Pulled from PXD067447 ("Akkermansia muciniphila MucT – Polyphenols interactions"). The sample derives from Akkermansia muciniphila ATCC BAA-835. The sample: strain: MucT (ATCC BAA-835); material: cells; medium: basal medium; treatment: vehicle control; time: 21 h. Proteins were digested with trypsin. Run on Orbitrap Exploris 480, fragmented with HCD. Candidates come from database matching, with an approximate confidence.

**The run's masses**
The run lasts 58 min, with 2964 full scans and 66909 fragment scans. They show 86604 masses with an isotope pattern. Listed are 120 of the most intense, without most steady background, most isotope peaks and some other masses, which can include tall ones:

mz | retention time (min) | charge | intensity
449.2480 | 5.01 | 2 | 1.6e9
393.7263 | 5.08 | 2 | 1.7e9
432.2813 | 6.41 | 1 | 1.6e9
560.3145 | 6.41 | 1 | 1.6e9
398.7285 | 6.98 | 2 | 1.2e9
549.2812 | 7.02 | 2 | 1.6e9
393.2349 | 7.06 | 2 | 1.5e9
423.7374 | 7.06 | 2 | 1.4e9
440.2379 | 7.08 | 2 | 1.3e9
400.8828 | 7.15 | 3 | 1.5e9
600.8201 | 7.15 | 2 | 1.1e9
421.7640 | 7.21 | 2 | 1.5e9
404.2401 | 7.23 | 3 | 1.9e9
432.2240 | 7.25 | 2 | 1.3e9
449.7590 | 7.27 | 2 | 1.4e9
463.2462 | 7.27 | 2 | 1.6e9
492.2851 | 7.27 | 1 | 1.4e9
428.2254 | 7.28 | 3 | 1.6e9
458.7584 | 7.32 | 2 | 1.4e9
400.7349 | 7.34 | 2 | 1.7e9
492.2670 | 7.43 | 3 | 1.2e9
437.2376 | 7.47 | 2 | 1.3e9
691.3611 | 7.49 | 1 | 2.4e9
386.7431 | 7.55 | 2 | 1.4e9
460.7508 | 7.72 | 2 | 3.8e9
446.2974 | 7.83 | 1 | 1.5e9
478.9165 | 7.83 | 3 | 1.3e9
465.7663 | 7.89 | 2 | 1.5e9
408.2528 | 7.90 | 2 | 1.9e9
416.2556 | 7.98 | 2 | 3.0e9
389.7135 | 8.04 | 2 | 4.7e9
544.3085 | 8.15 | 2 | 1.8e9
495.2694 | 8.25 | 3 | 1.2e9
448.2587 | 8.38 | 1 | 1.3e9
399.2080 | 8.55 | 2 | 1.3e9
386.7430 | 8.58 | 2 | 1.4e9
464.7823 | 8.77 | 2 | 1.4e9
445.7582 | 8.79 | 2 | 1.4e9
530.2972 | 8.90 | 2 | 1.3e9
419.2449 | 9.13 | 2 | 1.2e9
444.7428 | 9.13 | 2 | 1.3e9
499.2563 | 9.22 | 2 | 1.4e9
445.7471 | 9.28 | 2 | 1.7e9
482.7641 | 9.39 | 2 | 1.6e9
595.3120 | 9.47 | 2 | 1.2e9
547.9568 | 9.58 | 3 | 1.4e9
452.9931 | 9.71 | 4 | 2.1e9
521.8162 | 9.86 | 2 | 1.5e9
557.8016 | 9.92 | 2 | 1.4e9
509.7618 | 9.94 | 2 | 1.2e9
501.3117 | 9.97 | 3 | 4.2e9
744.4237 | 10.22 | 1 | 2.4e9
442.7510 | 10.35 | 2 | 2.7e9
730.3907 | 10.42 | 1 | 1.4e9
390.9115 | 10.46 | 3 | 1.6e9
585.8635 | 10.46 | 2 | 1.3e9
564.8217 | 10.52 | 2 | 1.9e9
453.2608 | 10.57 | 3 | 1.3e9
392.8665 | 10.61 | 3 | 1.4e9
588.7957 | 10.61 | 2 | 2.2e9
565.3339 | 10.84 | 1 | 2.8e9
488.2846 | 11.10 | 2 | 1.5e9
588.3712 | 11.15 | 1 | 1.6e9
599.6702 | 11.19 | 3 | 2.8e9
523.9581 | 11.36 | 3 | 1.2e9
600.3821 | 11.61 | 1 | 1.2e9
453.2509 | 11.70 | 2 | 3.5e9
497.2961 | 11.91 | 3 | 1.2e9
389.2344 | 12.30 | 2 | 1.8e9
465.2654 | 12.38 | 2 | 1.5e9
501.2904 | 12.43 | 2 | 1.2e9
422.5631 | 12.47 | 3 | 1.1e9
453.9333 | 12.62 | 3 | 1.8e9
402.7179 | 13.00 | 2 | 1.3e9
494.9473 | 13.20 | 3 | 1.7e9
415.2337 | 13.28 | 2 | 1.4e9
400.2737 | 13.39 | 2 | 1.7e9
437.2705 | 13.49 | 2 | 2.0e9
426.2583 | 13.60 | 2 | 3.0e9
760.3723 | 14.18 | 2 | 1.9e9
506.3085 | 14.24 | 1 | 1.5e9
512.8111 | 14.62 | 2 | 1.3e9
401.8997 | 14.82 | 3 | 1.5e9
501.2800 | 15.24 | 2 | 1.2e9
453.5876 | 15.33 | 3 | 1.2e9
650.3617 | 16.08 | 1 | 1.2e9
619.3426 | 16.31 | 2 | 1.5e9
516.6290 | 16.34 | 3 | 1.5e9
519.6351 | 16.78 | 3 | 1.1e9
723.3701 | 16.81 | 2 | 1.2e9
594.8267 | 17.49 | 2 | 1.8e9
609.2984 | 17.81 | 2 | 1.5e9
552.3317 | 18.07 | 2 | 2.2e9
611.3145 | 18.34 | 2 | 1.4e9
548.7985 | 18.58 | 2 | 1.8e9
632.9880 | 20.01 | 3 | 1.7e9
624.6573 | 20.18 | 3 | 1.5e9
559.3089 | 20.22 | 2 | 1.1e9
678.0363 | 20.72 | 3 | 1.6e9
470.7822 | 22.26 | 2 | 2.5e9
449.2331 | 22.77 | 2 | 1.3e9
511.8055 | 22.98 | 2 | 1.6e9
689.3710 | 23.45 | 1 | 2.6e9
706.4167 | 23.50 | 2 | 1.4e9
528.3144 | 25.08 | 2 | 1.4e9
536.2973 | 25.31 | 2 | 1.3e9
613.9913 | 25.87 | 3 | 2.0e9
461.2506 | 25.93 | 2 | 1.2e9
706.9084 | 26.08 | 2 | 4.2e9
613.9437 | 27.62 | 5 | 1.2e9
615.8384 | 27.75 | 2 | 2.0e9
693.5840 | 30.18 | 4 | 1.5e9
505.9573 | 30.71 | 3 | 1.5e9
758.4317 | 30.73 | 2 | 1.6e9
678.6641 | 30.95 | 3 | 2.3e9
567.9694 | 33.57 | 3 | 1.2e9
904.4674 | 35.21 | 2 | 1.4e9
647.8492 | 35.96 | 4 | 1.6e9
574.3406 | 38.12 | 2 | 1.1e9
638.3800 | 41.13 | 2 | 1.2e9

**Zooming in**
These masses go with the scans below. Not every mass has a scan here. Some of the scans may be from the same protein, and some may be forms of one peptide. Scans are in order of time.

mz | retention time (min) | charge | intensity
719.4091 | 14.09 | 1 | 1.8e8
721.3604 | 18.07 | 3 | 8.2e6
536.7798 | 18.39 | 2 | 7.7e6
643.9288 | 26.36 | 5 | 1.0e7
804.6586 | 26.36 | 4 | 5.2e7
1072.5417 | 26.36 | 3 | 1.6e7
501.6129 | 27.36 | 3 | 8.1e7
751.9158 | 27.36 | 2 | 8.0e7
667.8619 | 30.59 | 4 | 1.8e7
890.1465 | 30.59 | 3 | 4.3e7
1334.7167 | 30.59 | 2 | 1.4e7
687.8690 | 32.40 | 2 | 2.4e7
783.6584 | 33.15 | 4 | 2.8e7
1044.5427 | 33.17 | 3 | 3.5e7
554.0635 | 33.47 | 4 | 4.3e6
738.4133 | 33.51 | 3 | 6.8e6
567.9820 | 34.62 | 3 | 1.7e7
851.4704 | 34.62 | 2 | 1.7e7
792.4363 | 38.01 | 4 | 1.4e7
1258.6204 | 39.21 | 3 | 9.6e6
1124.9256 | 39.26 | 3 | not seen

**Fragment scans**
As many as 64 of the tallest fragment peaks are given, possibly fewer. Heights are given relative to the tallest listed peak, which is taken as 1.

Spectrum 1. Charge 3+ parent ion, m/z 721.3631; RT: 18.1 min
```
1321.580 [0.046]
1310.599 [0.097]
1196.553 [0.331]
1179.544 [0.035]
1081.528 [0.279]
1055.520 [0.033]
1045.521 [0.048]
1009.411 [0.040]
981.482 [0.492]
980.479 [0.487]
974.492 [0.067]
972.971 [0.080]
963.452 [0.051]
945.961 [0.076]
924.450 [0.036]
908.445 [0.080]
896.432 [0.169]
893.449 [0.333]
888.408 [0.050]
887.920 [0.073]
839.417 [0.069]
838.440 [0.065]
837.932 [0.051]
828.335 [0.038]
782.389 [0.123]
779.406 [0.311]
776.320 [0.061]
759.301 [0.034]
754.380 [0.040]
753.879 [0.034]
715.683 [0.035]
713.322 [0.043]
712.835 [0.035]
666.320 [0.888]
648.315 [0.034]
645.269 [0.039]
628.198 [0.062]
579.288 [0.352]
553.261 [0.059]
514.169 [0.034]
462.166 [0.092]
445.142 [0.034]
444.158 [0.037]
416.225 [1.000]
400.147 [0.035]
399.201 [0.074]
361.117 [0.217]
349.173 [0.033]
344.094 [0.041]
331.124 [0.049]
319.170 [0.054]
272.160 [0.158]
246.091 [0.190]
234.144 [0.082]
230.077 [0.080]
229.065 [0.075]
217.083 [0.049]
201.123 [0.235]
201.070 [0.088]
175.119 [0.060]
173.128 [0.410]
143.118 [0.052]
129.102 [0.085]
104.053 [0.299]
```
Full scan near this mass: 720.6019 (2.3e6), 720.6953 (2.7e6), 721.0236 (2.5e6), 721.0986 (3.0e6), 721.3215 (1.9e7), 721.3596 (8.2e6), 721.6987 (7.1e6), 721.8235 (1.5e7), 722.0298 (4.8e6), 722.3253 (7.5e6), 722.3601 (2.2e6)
Assigned peaks:
- y1-18, 129.102
- a2, 173.128
- b2, 201.123
- y2, 234.144
- b3, 272.160
- y3, 349.173
- int(AVNN), 399.201
- y5, 553.261
- precursor-17(3+), 715.683
- y14(2+), 753.879
- y14(2+)+i, 754.380
- y15(2+), 782.389
- y16(2+), 839.417
- y17-17(2+), 887.920
- y17(2+), 896.432
- y9, 908.445
- y18(2+), 945.961
- y19-17(2+), 972.971
- y19(2+), 981.482
Putative IDs:
- TVAVNNGPNHLHGGIQGFDSK 99%
Another precursor seems to contribute: MNDTSNLSYPGSR (2+, m/z 721.32): y1 175.119, b2 246.091, y3 319.170, b3 361.117, y4 416.225, b4 462.166, y5 579.288, y6 666.320, b7 776.320, y7 779.406, y8 893.449, y9 980.479, y10 1081.528, y11 1196.553, y12 1310.599

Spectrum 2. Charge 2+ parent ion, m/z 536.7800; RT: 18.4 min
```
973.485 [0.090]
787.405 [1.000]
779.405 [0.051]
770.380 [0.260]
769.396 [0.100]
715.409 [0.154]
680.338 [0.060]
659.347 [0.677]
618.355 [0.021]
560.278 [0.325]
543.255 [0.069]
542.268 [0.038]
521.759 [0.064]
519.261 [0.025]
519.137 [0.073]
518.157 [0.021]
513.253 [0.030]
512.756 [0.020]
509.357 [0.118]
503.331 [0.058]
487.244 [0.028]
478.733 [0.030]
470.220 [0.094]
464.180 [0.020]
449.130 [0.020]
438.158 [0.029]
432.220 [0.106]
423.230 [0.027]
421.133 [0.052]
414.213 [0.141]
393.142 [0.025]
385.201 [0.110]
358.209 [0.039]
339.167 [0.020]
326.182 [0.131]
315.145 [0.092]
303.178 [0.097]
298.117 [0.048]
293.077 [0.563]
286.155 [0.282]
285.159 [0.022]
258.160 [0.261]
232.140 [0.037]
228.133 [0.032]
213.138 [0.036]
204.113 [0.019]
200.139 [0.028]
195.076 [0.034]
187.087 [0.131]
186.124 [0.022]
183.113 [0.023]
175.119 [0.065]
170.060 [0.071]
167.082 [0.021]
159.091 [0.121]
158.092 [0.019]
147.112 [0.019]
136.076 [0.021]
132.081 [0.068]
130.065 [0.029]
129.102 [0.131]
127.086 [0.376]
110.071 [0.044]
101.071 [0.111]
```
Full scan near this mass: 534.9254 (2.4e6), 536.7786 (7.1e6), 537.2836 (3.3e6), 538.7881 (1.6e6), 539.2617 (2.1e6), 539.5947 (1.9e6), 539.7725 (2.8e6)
Assigned peaks:
- immonium Q, 101.071
- y1-17, 158.092
- immonium W, 159.091
- y1, 175.119
- int(QV-28), 200.139
- int(QV), 228.133
- y2, 232.140
- a2, 258.160
- b2, 286.155
- y3, 303.178
- int(WQ), 315.145
- y7-18(2+), 385.201
- b3, 414.213
- y4, 432.220
- y8-17(2+), 478.733
- y8(2+), 487.244
- y5-18, 542.268
- y5-17, 543.255
- y5, 560.278
- y6, 659.347
- y7-18, 769.396
- b6, 770.380
- y7, 787.405
- y8, 973.485
Putative IDs:
- VWQVQEAGR 99%

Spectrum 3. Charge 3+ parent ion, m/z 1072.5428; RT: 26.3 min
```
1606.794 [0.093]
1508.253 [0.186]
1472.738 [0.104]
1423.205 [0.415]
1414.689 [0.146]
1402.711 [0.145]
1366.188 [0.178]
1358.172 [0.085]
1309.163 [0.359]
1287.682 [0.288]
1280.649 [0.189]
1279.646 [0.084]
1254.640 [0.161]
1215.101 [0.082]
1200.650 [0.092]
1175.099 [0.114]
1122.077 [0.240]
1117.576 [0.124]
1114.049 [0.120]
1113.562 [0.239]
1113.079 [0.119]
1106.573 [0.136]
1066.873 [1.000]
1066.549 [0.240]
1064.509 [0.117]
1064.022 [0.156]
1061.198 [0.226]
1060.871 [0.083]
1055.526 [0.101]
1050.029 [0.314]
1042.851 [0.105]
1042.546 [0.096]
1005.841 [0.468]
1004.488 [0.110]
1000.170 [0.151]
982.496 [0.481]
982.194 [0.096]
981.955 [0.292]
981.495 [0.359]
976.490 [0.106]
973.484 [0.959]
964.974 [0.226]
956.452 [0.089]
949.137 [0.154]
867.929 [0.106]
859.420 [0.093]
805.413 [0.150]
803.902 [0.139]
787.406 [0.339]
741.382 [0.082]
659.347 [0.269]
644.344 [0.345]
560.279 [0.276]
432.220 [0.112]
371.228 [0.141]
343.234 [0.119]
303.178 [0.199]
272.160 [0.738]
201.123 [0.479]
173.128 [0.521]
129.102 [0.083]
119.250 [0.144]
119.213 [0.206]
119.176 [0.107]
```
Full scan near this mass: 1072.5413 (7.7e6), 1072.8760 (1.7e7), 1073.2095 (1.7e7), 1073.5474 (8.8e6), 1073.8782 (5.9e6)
Relative to scan 1, this peptide measures about 1053.54 Da heavier. The peaks in common include that scan's b2 and b3. Moved by the same mass, divided by the ion's charge: scan 1's y2 to 1287.682 (y11 here), y3 to 1402.711 (y12 here), y5 to 1606.794 (y14 here), y14(2+) to 1280.649 (y23(2+) here), y15(2+) to 1309.163 (y24(2+) here).
Assigned peaks:
- a2, 173.128
- b2, 201.123
- b3, 272.160
- y3, 303.178
- a4, 343.234
- b4, 371.228
- y4, 432.220
- y5, 560.279
- y11(2+), 644.344
- y6, 659.347
- b15(2+), 741.382
- y7, 787.406
- y14(2+), 803.902
- b16(2+), 805.413
- y15-17(2+), 859.420
- y15(2+), 867.929
- y8-17, 956.452
- b19(2+), 964.974
- y8, 973.484
- a10, 976.490
- y18(2+), 981.495
- b10, 1004.488
- y28(3+), 1005.841
- y19(2+), 1050.029
- y9-17, 1055.526
- b21-17(2+), 1064.022
- precursor-18(3+), 1066.549
- precursor-17(3+), 1066.873
- y20(2+), 1106.573
- b22-17(2+), 1113.562
- b11, 1117.576
- b22(2+), 1122.077
- y21(2+), 1175.099
- y10, 1200.650
- b23(2+), 1215.101
- b12, 1254.640
- y23(2+), 1280.649
- y11, 1287.682
- y24(2+), 1309.163
- y25(2+), 1366.188
- y12, 1402.711
- y26-17(2+), 1414.689
- y26(2+), 1423.205
- y27(2+), 1472.738
- y28(2+), 1508.253
- y14, 1606.794
Putative IDs:
- TVAVNNGPNHLHGGIQGFDSKVWQVQEAGR 99%

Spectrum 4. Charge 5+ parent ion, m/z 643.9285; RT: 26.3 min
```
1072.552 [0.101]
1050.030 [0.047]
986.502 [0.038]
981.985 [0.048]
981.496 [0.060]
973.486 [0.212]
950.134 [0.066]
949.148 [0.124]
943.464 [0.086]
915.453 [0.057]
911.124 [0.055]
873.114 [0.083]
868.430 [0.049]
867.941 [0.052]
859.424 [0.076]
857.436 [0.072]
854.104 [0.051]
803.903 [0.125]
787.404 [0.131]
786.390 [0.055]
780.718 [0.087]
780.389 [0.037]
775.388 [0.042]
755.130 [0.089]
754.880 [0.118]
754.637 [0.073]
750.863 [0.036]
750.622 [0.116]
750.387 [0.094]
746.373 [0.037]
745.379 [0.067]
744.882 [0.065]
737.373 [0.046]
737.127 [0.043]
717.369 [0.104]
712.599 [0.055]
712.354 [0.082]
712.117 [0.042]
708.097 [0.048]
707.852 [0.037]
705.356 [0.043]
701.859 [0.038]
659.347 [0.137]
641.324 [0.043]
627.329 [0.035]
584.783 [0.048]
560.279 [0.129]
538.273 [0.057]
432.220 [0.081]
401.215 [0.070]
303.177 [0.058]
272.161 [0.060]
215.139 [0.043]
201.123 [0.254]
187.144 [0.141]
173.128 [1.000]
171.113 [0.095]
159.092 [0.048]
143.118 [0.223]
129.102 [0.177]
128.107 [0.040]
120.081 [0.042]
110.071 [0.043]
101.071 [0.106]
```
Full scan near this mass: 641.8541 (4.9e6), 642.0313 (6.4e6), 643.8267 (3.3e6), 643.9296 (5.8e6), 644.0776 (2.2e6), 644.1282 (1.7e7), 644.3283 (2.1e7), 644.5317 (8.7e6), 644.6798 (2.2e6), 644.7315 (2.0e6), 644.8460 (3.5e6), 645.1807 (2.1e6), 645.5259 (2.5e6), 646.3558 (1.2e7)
Same neutral mass as scan 3, in a different charge state and at about the same time. The peaks in common include scan 3's y5, y6, y7, y8, y14(2+), y15(2+), y18(2+) and y19(2+).
Assigned peaks:
- immonium Q, 101.071
- immonium H, 110.071
- immonium F, 120.081
- int(VA-28), 143.118
- immonium W, 159.092
- int(VA), 171.113
- a2, 173.128
- b2, 201.123
- b3, 272.161
- y3, 303.177
- y4, 432.220
- y5, 560.279
- y6, 659.347
- y12(2+), 701.859
- y13(2+), 775.388
- y7, 787.404
- y14(2+), 803.903
- y23(3+), 854.104
- y15-17(2+), 859.424
- y15(2+), 867.941
- y24(3+), 873.114
- y25(3+), 911.124
- y8, 973.486
- y18(2+), 981.496
- y19(2+), 1050.030
- y9, 1072.552
Putative IDs:
- TVAVNNGPNHLHGGIQGFDSKVWQVQEAGR 99%

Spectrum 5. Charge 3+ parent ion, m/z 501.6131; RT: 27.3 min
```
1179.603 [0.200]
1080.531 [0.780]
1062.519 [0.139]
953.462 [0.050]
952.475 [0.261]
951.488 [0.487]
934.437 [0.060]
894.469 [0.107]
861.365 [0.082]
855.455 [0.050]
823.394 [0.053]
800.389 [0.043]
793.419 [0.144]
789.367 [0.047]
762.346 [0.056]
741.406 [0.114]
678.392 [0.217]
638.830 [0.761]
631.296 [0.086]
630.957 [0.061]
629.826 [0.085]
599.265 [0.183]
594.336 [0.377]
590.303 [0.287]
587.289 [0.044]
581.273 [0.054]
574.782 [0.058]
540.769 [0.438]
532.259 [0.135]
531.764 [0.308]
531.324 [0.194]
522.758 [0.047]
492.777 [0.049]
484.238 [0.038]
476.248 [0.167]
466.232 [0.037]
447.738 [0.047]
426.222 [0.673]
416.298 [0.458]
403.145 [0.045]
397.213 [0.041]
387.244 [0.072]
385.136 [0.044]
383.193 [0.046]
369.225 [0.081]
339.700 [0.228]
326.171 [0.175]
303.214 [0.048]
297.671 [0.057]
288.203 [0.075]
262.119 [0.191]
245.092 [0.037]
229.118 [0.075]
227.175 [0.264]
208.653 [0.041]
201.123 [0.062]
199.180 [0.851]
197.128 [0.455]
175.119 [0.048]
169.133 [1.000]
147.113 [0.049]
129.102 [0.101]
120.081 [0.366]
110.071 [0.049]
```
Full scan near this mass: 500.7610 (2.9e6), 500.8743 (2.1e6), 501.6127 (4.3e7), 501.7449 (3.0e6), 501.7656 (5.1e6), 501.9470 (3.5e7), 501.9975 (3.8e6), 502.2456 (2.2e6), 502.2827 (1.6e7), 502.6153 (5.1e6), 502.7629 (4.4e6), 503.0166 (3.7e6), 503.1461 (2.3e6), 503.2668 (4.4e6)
Assigned peaks:
- immonium F, 120.081
- y1-18, 129.102
- y1, 147.113
- int(PV-28), 169.133
- int(PV), 197.128
- a2, 199.180
- int(VE-28), 201.123
- y3(2+), 208.653
- b2, 227.175
- int(VE), 229.118
- y2, 303.214
- int(PVE), 326.171
- y5(2+), 339.700
- int(PVEG), 383.193
- y6(2+), 397.213
- int(EGTD), 403.145
- y3, 416.298
- y11(3+), 426.222
- y7(2+), 447.738
- y8(2+), 476.248
- int(PVEGT), 484.238
- y4, 531.324
- y9-18(2+), 531.764
- y9-17(2+), 532.259
- y9(2+), 540.769
- y10(2+), 590.303
- int(PVEGTD), 599.265
- y11-18(2+), 629.826
- y11(2+), 638.830
- y5, 678.392
- y6, 793.419
- y7, 894.469
- y8, 951.488
- y9-18, 1062.519
- y9, 1080.531
- y10, 1179.603
Putative IDs:
- ILPVEGTDFDLRK 99%

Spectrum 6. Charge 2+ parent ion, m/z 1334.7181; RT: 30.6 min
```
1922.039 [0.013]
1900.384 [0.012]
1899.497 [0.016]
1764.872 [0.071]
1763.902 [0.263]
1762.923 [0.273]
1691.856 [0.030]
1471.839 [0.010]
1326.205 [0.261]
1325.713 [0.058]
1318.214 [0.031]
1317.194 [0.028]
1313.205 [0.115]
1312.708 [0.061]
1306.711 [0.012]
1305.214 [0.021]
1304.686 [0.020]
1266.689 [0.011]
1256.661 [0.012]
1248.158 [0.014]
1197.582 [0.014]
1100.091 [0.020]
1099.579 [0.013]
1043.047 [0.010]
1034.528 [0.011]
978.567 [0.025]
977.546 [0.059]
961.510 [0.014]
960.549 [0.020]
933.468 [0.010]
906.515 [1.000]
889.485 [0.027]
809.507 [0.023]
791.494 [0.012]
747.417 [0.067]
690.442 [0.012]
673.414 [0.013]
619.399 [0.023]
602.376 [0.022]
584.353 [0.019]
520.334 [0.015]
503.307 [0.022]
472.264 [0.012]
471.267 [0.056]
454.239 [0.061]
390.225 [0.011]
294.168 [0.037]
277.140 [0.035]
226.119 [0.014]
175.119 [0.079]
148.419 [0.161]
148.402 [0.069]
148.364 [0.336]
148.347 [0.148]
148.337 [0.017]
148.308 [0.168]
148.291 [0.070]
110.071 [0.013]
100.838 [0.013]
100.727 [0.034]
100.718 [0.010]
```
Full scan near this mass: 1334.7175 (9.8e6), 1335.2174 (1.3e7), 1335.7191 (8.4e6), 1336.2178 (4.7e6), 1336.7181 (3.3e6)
Assigned peaks:
- immonium H, 110.071
- y1, 175.119
- int(PQ), 226.119
- b2-17, 277.140
- b2, 294.168
- b3-17, 390.225
- y4-17, 454.239
- y4, 471.267
- b4-17, 503.307
- b4, 520.334
- y5, 584.353
- b5-17, 602.376
- b5, 619.399
- b6-17, 673.414
- b6, 690.442
- y6, 747.417
- b7, 791.494
- b8-17, 889.485
- b8, 906.515
- y8, 933.468
- b18(2+), 961.510
- b9, 977.546
- y9, 1034.528
- b19(2+), 1043.047
- b20(2+), 1099.579
- y10, 1197.582
- precursor-18(2+), 1325.713
- precursor-17(2+), 1326.205
- b14, 1471.839
- y15, 1691.856
- y16, 1762.923
- b18, 1922.039
Putative IDs:
- HRLIVATDAPGLQVYTGEYLPQAR 99%

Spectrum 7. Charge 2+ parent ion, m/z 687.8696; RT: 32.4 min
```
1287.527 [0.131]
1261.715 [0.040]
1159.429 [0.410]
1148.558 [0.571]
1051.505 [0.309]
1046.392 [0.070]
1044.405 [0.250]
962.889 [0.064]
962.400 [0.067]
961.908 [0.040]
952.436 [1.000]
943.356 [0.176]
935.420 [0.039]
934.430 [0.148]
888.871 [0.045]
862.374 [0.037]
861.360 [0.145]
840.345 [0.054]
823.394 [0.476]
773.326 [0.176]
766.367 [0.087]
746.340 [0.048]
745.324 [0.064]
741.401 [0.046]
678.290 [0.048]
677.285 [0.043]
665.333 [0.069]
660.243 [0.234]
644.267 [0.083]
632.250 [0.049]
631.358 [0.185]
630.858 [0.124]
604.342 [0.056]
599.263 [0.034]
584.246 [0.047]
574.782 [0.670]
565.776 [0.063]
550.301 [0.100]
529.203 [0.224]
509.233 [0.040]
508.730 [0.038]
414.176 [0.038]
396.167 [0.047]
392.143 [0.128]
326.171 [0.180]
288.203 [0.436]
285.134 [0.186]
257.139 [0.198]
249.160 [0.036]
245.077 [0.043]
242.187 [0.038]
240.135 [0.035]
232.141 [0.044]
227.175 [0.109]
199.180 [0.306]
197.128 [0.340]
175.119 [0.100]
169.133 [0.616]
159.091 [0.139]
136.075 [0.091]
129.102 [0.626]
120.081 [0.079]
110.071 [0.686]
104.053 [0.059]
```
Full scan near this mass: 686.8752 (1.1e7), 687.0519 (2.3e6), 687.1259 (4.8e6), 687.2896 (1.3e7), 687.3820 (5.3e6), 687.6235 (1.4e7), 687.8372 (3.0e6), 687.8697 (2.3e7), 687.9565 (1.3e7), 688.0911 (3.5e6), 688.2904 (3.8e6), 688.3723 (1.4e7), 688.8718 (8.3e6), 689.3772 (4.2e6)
Relative to scan 5, the neutral mass is about 128.09 Da lighter. Shared peaks include that scan's b2. Shifted by that mass: that scan's y2 to 175.119 (y1 here), y3 to 288.203 (y2 here), y5 to 550.301 (y4 here), y7 to 766.367 (y6 here), y8 to 823.394 (y7 here).
Assigned peaks:
- immonium F, 120.081
- int(PV-28), 169.133
- y1, 175.119
- int(PV), 197.128
- a2, 199.180
- b2, 227.175
- y2, 288.203
- int(PVE), 326.171
- y4, 550.301
- y10-18(2+), 565.776
- y10(2+), 574.782
- int(PVEGTD), 599.263
- y6, 766.367
- y7, 823.394
- y8-18, 934.430
- y8, 952.436
- y9, 1051.505
- y10, 1148.558
Putative IDs:
- ILPVEGTDFDLR 99%

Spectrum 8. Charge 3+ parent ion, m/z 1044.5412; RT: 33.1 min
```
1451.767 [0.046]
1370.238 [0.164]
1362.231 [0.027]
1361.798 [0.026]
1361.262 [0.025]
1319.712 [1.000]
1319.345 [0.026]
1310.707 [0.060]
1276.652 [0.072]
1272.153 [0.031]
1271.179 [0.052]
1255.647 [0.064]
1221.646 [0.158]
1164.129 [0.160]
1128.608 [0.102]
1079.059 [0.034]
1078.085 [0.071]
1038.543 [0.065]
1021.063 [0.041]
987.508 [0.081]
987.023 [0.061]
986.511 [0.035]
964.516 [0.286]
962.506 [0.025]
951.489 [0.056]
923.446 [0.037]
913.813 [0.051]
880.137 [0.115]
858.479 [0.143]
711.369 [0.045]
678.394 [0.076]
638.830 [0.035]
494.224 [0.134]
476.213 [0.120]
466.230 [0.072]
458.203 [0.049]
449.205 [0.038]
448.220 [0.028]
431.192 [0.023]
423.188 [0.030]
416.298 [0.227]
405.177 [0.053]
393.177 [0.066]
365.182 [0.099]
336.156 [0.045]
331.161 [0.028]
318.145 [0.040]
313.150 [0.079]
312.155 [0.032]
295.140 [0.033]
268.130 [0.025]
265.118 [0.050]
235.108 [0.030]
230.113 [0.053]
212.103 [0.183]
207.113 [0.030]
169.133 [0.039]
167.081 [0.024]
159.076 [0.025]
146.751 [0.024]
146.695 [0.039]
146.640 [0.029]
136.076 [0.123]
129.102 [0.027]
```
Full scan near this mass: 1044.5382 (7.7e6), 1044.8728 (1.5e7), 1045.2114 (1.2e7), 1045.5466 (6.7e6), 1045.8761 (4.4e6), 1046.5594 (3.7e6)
Relative to scan 5, the neutral mass is about 1628.78 Da heavier. Recurring here: scan 5's y3, y5, y8 and y11(2+).
Assigned peaks:
- y1-18, 129.102
- immonium Y, 136.076
- b2, 159.076
- int(AY-28), 207.113
- b3-18, 212.103
- b3, 230.113
- int(AY), 235.108
- int(YT), 265.118
- int(PVD), 312.155
- int(AYT-18), 318.145
- int(AYT), 336.156
- a4, 365.182
- b4, 393.177
- y3, 416.298
- int(SAYT), 423.188
- a5, 466.230
- b5-18, 476.213
- b5, 494.224
- y11(2+), 638.830
- y5, 678.394
- y15(2+), 858.479
- y8, 951.489
- y17(2+), 964.516
- y18(2+), 1021.063
- precursor-18(3+), 1038.543
- y19(2+), 1078.085
- y20(2+), 1128.608
- y21(2+), 1164.129
- y22(2+), 1221.646
- y23(2+), 1271.179
- y11, 1276.652
- y24-18(2+), 1310.707
- y24(2+), 1319.712
- y25(2+), 1370.238
- y26(2+), 1451.767
Putative IDs:
- ASAYTPVDATNIPDGRILPVEGTDFDLRK 99%

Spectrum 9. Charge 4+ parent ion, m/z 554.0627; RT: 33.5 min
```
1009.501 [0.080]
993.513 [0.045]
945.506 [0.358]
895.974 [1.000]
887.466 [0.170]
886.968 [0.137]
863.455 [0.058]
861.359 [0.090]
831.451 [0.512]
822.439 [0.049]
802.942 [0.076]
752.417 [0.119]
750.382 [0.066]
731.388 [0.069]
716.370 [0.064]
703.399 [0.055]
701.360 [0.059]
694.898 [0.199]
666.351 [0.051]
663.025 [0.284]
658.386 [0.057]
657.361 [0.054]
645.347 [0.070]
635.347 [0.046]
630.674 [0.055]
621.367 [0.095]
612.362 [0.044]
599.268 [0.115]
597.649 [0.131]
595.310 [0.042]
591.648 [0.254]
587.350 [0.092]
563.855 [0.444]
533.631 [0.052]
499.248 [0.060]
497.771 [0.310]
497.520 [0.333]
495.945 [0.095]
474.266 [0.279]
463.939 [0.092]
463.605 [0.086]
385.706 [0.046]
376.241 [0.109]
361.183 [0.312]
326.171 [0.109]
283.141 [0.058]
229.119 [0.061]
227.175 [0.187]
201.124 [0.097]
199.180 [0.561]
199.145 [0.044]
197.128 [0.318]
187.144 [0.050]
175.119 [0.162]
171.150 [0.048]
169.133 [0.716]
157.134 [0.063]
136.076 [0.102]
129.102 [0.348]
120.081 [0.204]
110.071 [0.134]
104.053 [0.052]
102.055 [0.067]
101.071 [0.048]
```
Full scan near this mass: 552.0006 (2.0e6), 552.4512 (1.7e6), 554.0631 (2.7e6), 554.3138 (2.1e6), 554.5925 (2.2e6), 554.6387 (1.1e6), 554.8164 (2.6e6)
Compared with scan 5, this peptide measures about 710.40 Da heavier. The peaks in common include scan 5's b2. Shifted by that mass, divided by the ion's charge: that scan's y3(2+) to 563.855 (y10(2+) here), y5(2+) to 694.898 (y12(2+) here), y6(2+) to 752.417 (y13(2+) here), y7(2+) to 802.942 (y14(2+) here), y8(2+) to 831.451 (y15(2+) here).
Assigned peaks:
- immonium E, 102.055
- immonium F, 120.081
- int(PV-28), 169.133
- y1, 175.119
- int(PV), 197.128
- a2, 199.180
- int(VE-28), 201.124
- b2, 227.175
- int(VE), 229.119
- int(PVE), 326.171
- y3, 361.183
- y10(3+), 376.241
- y12(3+), 463.605
- y12(3+)+i, 463.939
- y4, 474.266
- y18(4+), 497.520
- y18(4+)+i, 497.771
- y10(2+), 563.855
- y5, 587.350
- y16(3+), 597.649
- int(PVEGTD), 599.268
- y11-18(2+), 612.362
- y11(2+), 621.367
- y17(3+), 630.674
- y6, 658.386
- y18(3+), 663.025
- y12(2+), 694.898
- y13(2+), 752.417
- y14(2+), 802.942
- y15-18(2+), 822.439
- y15(2+), 831.451
- y16-18(2+), 886.968
- y16-17(2+), 887.466
- y16(2+), 895.974
- y17(2+), 945.506
Putative IDs:
- ILPVEGTDFDLRKAALLGER 99%

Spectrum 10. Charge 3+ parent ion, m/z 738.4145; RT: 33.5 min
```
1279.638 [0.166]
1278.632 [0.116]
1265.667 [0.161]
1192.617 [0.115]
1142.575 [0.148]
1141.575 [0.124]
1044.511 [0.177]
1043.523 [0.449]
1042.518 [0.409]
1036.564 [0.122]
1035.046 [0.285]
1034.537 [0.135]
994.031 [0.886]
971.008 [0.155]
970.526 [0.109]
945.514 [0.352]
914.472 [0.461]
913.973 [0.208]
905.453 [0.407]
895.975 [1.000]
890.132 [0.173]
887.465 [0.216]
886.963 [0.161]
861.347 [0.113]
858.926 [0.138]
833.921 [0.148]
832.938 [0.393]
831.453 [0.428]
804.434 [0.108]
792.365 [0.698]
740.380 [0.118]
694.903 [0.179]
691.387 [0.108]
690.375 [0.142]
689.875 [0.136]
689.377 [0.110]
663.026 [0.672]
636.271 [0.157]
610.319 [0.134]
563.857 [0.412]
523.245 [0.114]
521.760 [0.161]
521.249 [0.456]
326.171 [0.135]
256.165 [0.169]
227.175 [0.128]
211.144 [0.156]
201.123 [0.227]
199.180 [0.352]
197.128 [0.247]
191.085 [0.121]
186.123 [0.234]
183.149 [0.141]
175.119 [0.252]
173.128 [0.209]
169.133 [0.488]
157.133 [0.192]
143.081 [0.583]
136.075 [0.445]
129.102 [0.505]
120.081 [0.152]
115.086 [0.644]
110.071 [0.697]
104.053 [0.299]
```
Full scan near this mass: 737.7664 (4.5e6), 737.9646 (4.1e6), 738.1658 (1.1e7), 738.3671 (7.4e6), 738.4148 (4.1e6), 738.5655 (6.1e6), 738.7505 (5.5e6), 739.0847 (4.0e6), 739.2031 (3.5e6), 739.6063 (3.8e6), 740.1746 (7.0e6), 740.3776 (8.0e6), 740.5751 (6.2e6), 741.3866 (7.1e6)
Same neutral mass as scan 9, in a different charge state and at about the same time. Shared peaks include scan 9's b2, y1, y10(2+), y12(2+), y15(2+), y16(2+), y17(2+) and y18(3+).
Assigned peaks:
- immonium F, 120.081
- y1, 175.119
- a2, 199.180
- b2, 227.175
- int(PVE), 326.171
- y10(2+), 563.857
- y18(3+), 663.026
- y12(2+), 694.903
- y15(2+), 831.453
- y16-18(2+), 886.963
- y16-17(2+), 887.465
- y16(2+), 895.975
- y17(2+), 945.514
- y18(2+), 994.031
Putative IDs:
- ILPVEGTDFDLRKAALLGER 90%
Another precursor seems to contribute: AALSSMEEAEHFNSLGALYGKTVHVHLGVDTGMGR (5+, m/z 737.76): b2 143.081, b3 256.165, y5 521.249, y8 792.365, y9 905.453, y11 1141.575, y12 1278.632

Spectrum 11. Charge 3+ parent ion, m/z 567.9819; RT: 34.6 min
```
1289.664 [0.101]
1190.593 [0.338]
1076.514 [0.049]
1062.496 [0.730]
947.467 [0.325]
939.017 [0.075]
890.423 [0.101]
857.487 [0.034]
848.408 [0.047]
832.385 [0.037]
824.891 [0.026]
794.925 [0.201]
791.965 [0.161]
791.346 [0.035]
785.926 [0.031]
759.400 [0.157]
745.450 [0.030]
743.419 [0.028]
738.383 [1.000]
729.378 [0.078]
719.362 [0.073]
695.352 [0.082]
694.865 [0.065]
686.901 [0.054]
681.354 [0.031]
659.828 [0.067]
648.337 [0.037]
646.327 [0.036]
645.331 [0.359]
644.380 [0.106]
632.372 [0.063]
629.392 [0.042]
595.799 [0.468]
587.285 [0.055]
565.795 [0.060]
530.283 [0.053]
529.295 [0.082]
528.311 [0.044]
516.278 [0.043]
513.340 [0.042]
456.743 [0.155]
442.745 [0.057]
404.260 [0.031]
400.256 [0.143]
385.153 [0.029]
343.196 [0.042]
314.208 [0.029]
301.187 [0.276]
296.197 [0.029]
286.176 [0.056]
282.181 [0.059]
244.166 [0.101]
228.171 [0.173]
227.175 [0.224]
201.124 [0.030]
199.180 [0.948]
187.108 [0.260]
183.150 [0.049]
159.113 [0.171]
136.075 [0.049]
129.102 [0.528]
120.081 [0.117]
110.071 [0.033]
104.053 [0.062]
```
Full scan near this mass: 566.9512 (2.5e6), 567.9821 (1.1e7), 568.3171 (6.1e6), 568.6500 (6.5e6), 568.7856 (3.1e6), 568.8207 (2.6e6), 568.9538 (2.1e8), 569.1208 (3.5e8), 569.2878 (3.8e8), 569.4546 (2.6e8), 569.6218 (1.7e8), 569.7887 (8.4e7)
Assigned peaks:
- immonium M, 104.053
- y1-18, 129.102
- int(SV-28), 159.113
- int(SV), 187.108
- a2, 199.180
- int(IS), 201.124
- b2, 227.175
- int(VK), 228.171
- y2, 244.166
- int(SVV), 286.176
- b3-18, 296.197
- y3, 301.187
- b3, 314.208
- int(VKD), 343.196
- y4, 400.256
- y5, 513.340
- y15(3+), 530.283
- y11-17(2+), 587.285
- y11(2+), 595.799
- y6, 644.380
- y12(2+), 645.331
- y13(2+), 694.865
- y14-18(2+), 729.378
- y14(2+), 738.383
- y7, 759.400
- y15-18(2+), 785.926
- y15(2+), 794.925
- y9, 947.467
- y10, 1062.496
- y11, 1190.593
- y12, 1289.664
Putative IDs:
- IISVVKDGMDMIVGPK 99%

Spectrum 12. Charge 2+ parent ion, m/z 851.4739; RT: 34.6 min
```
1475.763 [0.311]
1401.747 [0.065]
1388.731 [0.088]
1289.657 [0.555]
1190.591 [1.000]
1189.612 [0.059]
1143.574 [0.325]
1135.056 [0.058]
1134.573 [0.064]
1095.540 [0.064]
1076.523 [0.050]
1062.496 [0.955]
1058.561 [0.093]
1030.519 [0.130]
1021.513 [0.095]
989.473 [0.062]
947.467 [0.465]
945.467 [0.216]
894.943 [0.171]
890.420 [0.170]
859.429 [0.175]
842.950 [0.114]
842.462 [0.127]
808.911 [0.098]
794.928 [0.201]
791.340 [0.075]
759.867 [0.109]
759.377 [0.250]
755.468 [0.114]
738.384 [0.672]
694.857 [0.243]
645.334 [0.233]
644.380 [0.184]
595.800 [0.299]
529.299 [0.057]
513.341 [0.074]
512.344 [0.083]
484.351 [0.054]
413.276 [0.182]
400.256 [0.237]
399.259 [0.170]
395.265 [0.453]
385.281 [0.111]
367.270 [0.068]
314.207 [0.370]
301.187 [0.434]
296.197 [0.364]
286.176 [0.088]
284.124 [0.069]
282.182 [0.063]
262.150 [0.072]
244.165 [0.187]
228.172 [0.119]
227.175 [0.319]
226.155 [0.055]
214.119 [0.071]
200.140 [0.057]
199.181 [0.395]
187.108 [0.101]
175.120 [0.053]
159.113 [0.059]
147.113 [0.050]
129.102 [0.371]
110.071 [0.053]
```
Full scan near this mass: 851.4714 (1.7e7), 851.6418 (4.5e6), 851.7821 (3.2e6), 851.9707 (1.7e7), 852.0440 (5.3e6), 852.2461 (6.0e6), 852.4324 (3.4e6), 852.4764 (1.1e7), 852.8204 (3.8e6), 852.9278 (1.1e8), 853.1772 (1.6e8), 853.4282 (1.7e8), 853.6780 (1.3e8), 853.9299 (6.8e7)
Same neutral mass as scan 11, at another charge and at about the same time. The peaks in common include that scan's y9, y10, y11, y11(2+), y12, y12(2+), y14(2+) and y15(2+).
Assigned peaks:
- y1-18, 129.102
- y1, 147.113
- int(SV-28), 159.113
- int(SV), 187.108
- a2, 199.181
- y2-18, 226.155
- b2, 227.175
- int(VK), 228.172
- y2, 244.165
- int(SVV), 286.176
- b3-18, 296.197
- y3, 301.187
- b3, 314.207
- a4, 385.281
- b4-18, 395.265
- int(ISVV), 399.259
- y4, 400.256
- b4, 413.276
- a5, 484.351
- b5, 512.344
- y5, 513.341
- y11(2+), 595.800
- y6, 644.380
- y12(2+), 645.334
- y14(2+), 738.384
- b7, 755.468
- y15(2+), 794.928
- precursor-18(2+), 842.462
- precursor-17(2+), 842.950
- y9, 947.467
- b10, 1058.561
- y10, 1062.496
- y11, 1190.591
- y12, 1289.657
- y13, 1388.731
- b13, 1401.747
- y14, 1475.763
Putative IDs:
- IISVVKDGMDMIVGPK 90%

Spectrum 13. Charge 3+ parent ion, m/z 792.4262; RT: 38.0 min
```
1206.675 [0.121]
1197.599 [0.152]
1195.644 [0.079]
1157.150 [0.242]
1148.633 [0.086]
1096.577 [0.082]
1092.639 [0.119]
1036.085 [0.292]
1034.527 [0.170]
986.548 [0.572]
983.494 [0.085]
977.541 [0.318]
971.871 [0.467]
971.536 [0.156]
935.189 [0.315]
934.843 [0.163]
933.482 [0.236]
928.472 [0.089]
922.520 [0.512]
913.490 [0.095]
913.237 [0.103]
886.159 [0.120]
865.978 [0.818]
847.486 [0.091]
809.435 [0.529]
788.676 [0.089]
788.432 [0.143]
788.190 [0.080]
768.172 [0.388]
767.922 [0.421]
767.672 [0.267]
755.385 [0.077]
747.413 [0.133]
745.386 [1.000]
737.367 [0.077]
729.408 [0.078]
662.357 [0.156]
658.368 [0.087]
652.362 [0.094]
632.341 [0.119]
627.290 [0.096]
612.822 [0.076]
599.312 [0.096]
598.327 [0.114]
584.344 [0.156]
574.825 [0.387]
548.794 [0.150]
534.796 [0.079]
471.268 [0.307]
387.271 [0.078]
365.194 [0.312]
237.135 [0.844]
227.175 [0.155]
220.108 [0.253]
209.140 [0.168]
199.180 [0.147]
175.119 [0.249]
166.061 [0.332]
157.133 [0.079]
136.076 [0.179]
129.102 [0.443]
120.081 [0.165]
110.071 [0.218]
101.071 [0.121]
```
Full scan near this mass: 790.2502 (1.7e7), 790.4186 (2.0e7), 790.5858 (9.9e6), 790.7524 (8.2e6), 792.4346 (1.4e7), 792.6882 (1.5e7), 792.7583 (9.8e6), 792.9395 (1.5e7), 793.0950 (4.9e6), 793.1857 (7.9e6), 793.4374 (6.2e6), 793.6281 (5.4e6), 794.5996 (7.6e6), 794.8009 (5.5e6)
Compared with scan 6, the neutral mass is about 293.16 Da lighter. Shared peaks include that scan's y1, y4, y5, y6, y8, y9 and y10. Moved by the same mass: that scan's b4 to 227.175 (b2 here).
Assigned peaks:
- immonium Q, 101.071
- immonium Y, 136.076
- y1, 175.119
- a2, 199.180
- b2, 227.175
- y4, 471.268
- y5, 584.344
- y6, 747.413
- y8, 933.482
- y9, 1034.527
- y10, 1197.599
Putative IDs:
- LIVATDAPGLQVYTGEYLPQAR 90%
Another precursor seems to contribute: VHQFDKVELVQILKPEDSFRELEVLR (4+, m/z 792.44): b2 237.135, b3 365.194, y3 387.271, b5 627.290, b6 755.385, b8 983.494, b9 1096.577, b10 1195.644

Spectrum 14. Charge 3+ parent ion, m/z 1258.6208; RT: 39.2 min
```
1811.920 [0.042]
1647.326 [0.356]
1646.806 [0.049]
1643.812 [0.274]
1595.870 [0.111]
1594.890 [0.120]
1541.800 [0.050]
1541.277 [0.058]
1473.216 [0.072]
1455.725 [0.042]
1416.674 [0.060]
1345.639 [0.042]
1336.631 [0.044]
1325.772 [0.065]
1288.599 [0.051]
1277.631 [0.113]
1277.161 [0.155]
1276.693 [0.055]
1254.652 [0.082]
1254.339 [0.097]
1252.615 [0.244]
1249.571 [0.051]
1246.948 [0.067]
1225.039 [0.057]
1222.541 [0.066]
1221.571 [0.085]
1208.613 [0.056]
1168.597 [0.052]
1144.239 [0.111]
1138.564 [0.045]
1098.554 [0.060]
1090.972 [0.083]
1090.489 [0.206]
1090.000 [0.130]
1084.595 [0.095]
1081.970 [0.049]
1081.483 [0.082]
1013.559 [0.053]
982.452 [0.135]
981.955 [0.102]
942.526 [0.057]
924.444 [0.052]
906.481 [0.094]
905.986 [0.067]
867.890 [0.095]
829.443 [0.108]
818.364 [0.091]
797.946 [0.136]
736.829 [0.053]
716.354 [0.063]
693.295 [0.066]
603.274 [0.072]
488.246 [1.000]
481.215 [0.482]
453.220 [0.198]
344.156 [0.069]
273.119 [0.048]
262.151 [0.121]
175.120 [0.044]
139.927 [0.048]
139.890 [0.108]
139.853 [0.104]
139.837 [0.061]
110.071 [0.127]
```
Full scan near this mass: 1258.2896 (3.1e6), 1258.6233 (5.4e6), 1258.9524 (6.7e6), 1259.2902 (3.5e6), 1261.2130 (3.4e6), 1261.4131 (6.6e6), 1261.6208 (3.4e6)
Assigned peaks: nothing assigned
Putative IDs: no peptide assigned

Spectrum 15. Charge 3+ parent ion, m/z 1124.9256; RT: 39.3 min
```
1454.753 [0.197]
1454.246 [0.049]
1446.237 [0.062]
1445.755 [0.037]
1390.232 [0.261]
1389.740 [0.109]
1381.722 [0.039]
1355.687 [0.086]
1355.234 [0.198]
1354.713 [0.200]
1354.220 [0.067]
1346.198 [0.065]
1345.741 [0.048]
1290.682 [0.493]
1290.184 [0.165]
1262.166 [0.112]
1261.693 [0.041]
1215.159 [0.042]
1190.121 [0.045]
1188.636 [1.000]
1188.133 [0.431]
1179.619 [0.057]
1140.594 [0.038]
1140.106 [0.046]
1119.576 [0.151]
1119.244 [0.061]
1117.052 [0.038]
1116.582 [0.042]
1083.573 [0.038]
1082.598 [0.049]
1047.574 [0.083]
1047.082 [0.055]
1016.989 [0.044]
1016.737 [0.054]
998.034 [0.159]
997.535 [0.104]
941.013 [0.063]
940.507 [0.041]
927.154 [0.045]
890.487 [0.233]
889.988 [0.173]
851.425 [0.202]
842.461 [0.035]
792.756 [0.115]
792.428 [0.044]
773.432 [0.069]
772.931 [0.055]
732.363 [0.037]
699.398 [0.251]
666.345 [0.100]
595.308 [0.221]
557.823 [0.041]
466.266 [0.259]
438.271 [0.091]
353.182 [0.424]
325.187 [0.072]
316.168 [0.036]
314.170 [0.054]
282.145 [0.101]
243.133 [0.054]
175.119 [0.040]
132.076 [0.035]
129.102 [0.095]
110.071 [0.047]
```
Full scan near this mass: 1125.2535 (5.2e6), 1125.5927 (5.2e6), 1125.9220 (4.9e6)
Assigned peaks:
- immonium H, 110.071
- y1, 175.119
- int(LE), 243.133
- b3, 282.145
- int(ALE), 314.170
- a4, 325.187
- b4, 353.182
- a5, 438.271
- b5, 466.266
- y10(2+), 557.823
- b6, 595.308
- b7, 666.345
- y13(2+), 699.398
- y7, 732.363
- y14(2+), 772.931
- y14(2+)+i, 773.432
- b9, 851.425
- y16(2+), 889.988
- y16(2+)+i, 890.487
- y17(2+), 940.507
- y17(2+)+i, 941.013
- y18(2+), 997.535
- y18(2+)+i, 998.034
- precursor-17(3+), 1119.244
- precursor-17(3+)+i, 1119.576
- y22-17(2+), 1179.619
- y22(2+), 1188.133
- y22(2+)+i, 1188.636
- y24(2+), 1290.184
- y24(2+)+i, 1290.682
- y27(2+), 1454.246
Putative IDs:
- [-17.0265]-QGIALEAQGFPNAVNTPHFPSVILRPGQSSTR 99%

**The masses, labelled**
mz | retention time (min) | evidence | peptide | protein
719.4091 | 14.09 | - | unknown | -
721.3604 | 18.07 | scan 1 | TVAVNNGPNHLHGGIQGFDSK | Aldose 1-epimerase (B2URP8)
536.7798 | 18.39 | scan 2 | VWQVQEAGR | Aldose 1-epimerase (B2URP8)
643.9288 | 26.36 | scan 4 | TVAVNNGPNHLHGGIQGFDSKVWQVQEAGR | Aldose 1-epimerase (B2URP8)
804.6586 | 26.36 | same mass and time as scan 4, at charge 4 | TVAVNNGPNHLHGGIQGFDSKVWQVQEAGR | Aldose 1-epimerase (B2URP8)
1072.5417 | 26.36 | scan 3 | TVAVNNGPNHLHGGIQGFDSKVWQVQEAGR | Aldose 1-epimerase (B2URP8)
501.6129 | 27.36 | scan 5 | ILPVEGTDFDLRK | Aldose 1-epimerase (B2URP8)
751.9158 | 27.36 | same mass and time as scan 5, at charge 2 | ILPVEGTDFDLRK | Aldose 1-epimerase (B2URP8)
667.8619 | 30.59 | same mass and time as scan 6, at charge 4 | HRLIVATDAPGLQVYTGEYLPQAR | Aldose 1-epimerase (B2URP8)
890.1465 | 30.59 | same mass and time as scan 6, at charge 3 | HRLIVATDAPGLQVYTGEYLPQAR | Aldose 1-epimerase (B2URP8)
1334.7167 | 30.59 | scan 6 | HRLIVATDAPGLQVYTGEYLPQAR | Aldose 1-epimerase (B2URP8)
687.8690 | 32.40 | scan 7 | ILPVEGTDFDLR | Aldose 1-epimerase (B2URP8)
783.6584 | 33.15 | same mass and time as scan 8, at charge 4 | ASAYTPVDATNIPDGRILPVEGTDFDLRK | Aldose 1-epimerase (B2URP8)
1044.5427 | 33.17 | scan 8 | ASAYTPVDATNIPDGRILPVEGTDFDLRK | Aldose 1-epimerase (B2URP8)
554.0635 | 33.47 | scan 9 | ILPVEGTDFDLRKAALLGER | Aldose 1-epimerase (B2URP8)
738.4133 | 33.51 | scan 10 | ILPVEGTDFDLRKAALLGER | Aldose 1-epimerase (B2URP8)
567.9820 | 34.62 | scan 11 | IISVVKDGMDMIVGPK | Aldose 1-epimerase (B2URP8)
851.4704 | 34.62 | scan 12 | IISVVKDGMDMIVGPK | Aldose 1-epimerase (B2URP8)
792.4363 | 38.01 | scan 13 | LIVATDAPGLQVYTGEYLPQAR | Aldose 1-epimerase (B2URP8)
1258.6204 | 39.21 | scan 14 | unknown | -
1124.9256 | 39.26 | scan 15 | [-17.0265]-QGIALEAQGFPNAVNTPHFPSVILRPGQSSTR | Aldose 1-epimerase (B2URP8)

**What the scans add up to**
- Scans 1, 2, 3, 4, 5, 6, 7, 8, 9, 10, 11, 12, 13 and 15: 11 peptides of Aldose 1-epimerase (Amuc_1309, B2URP8). These scans cover residues 33-48, 84-113, 185-220 and 257-312 of its 319 residues.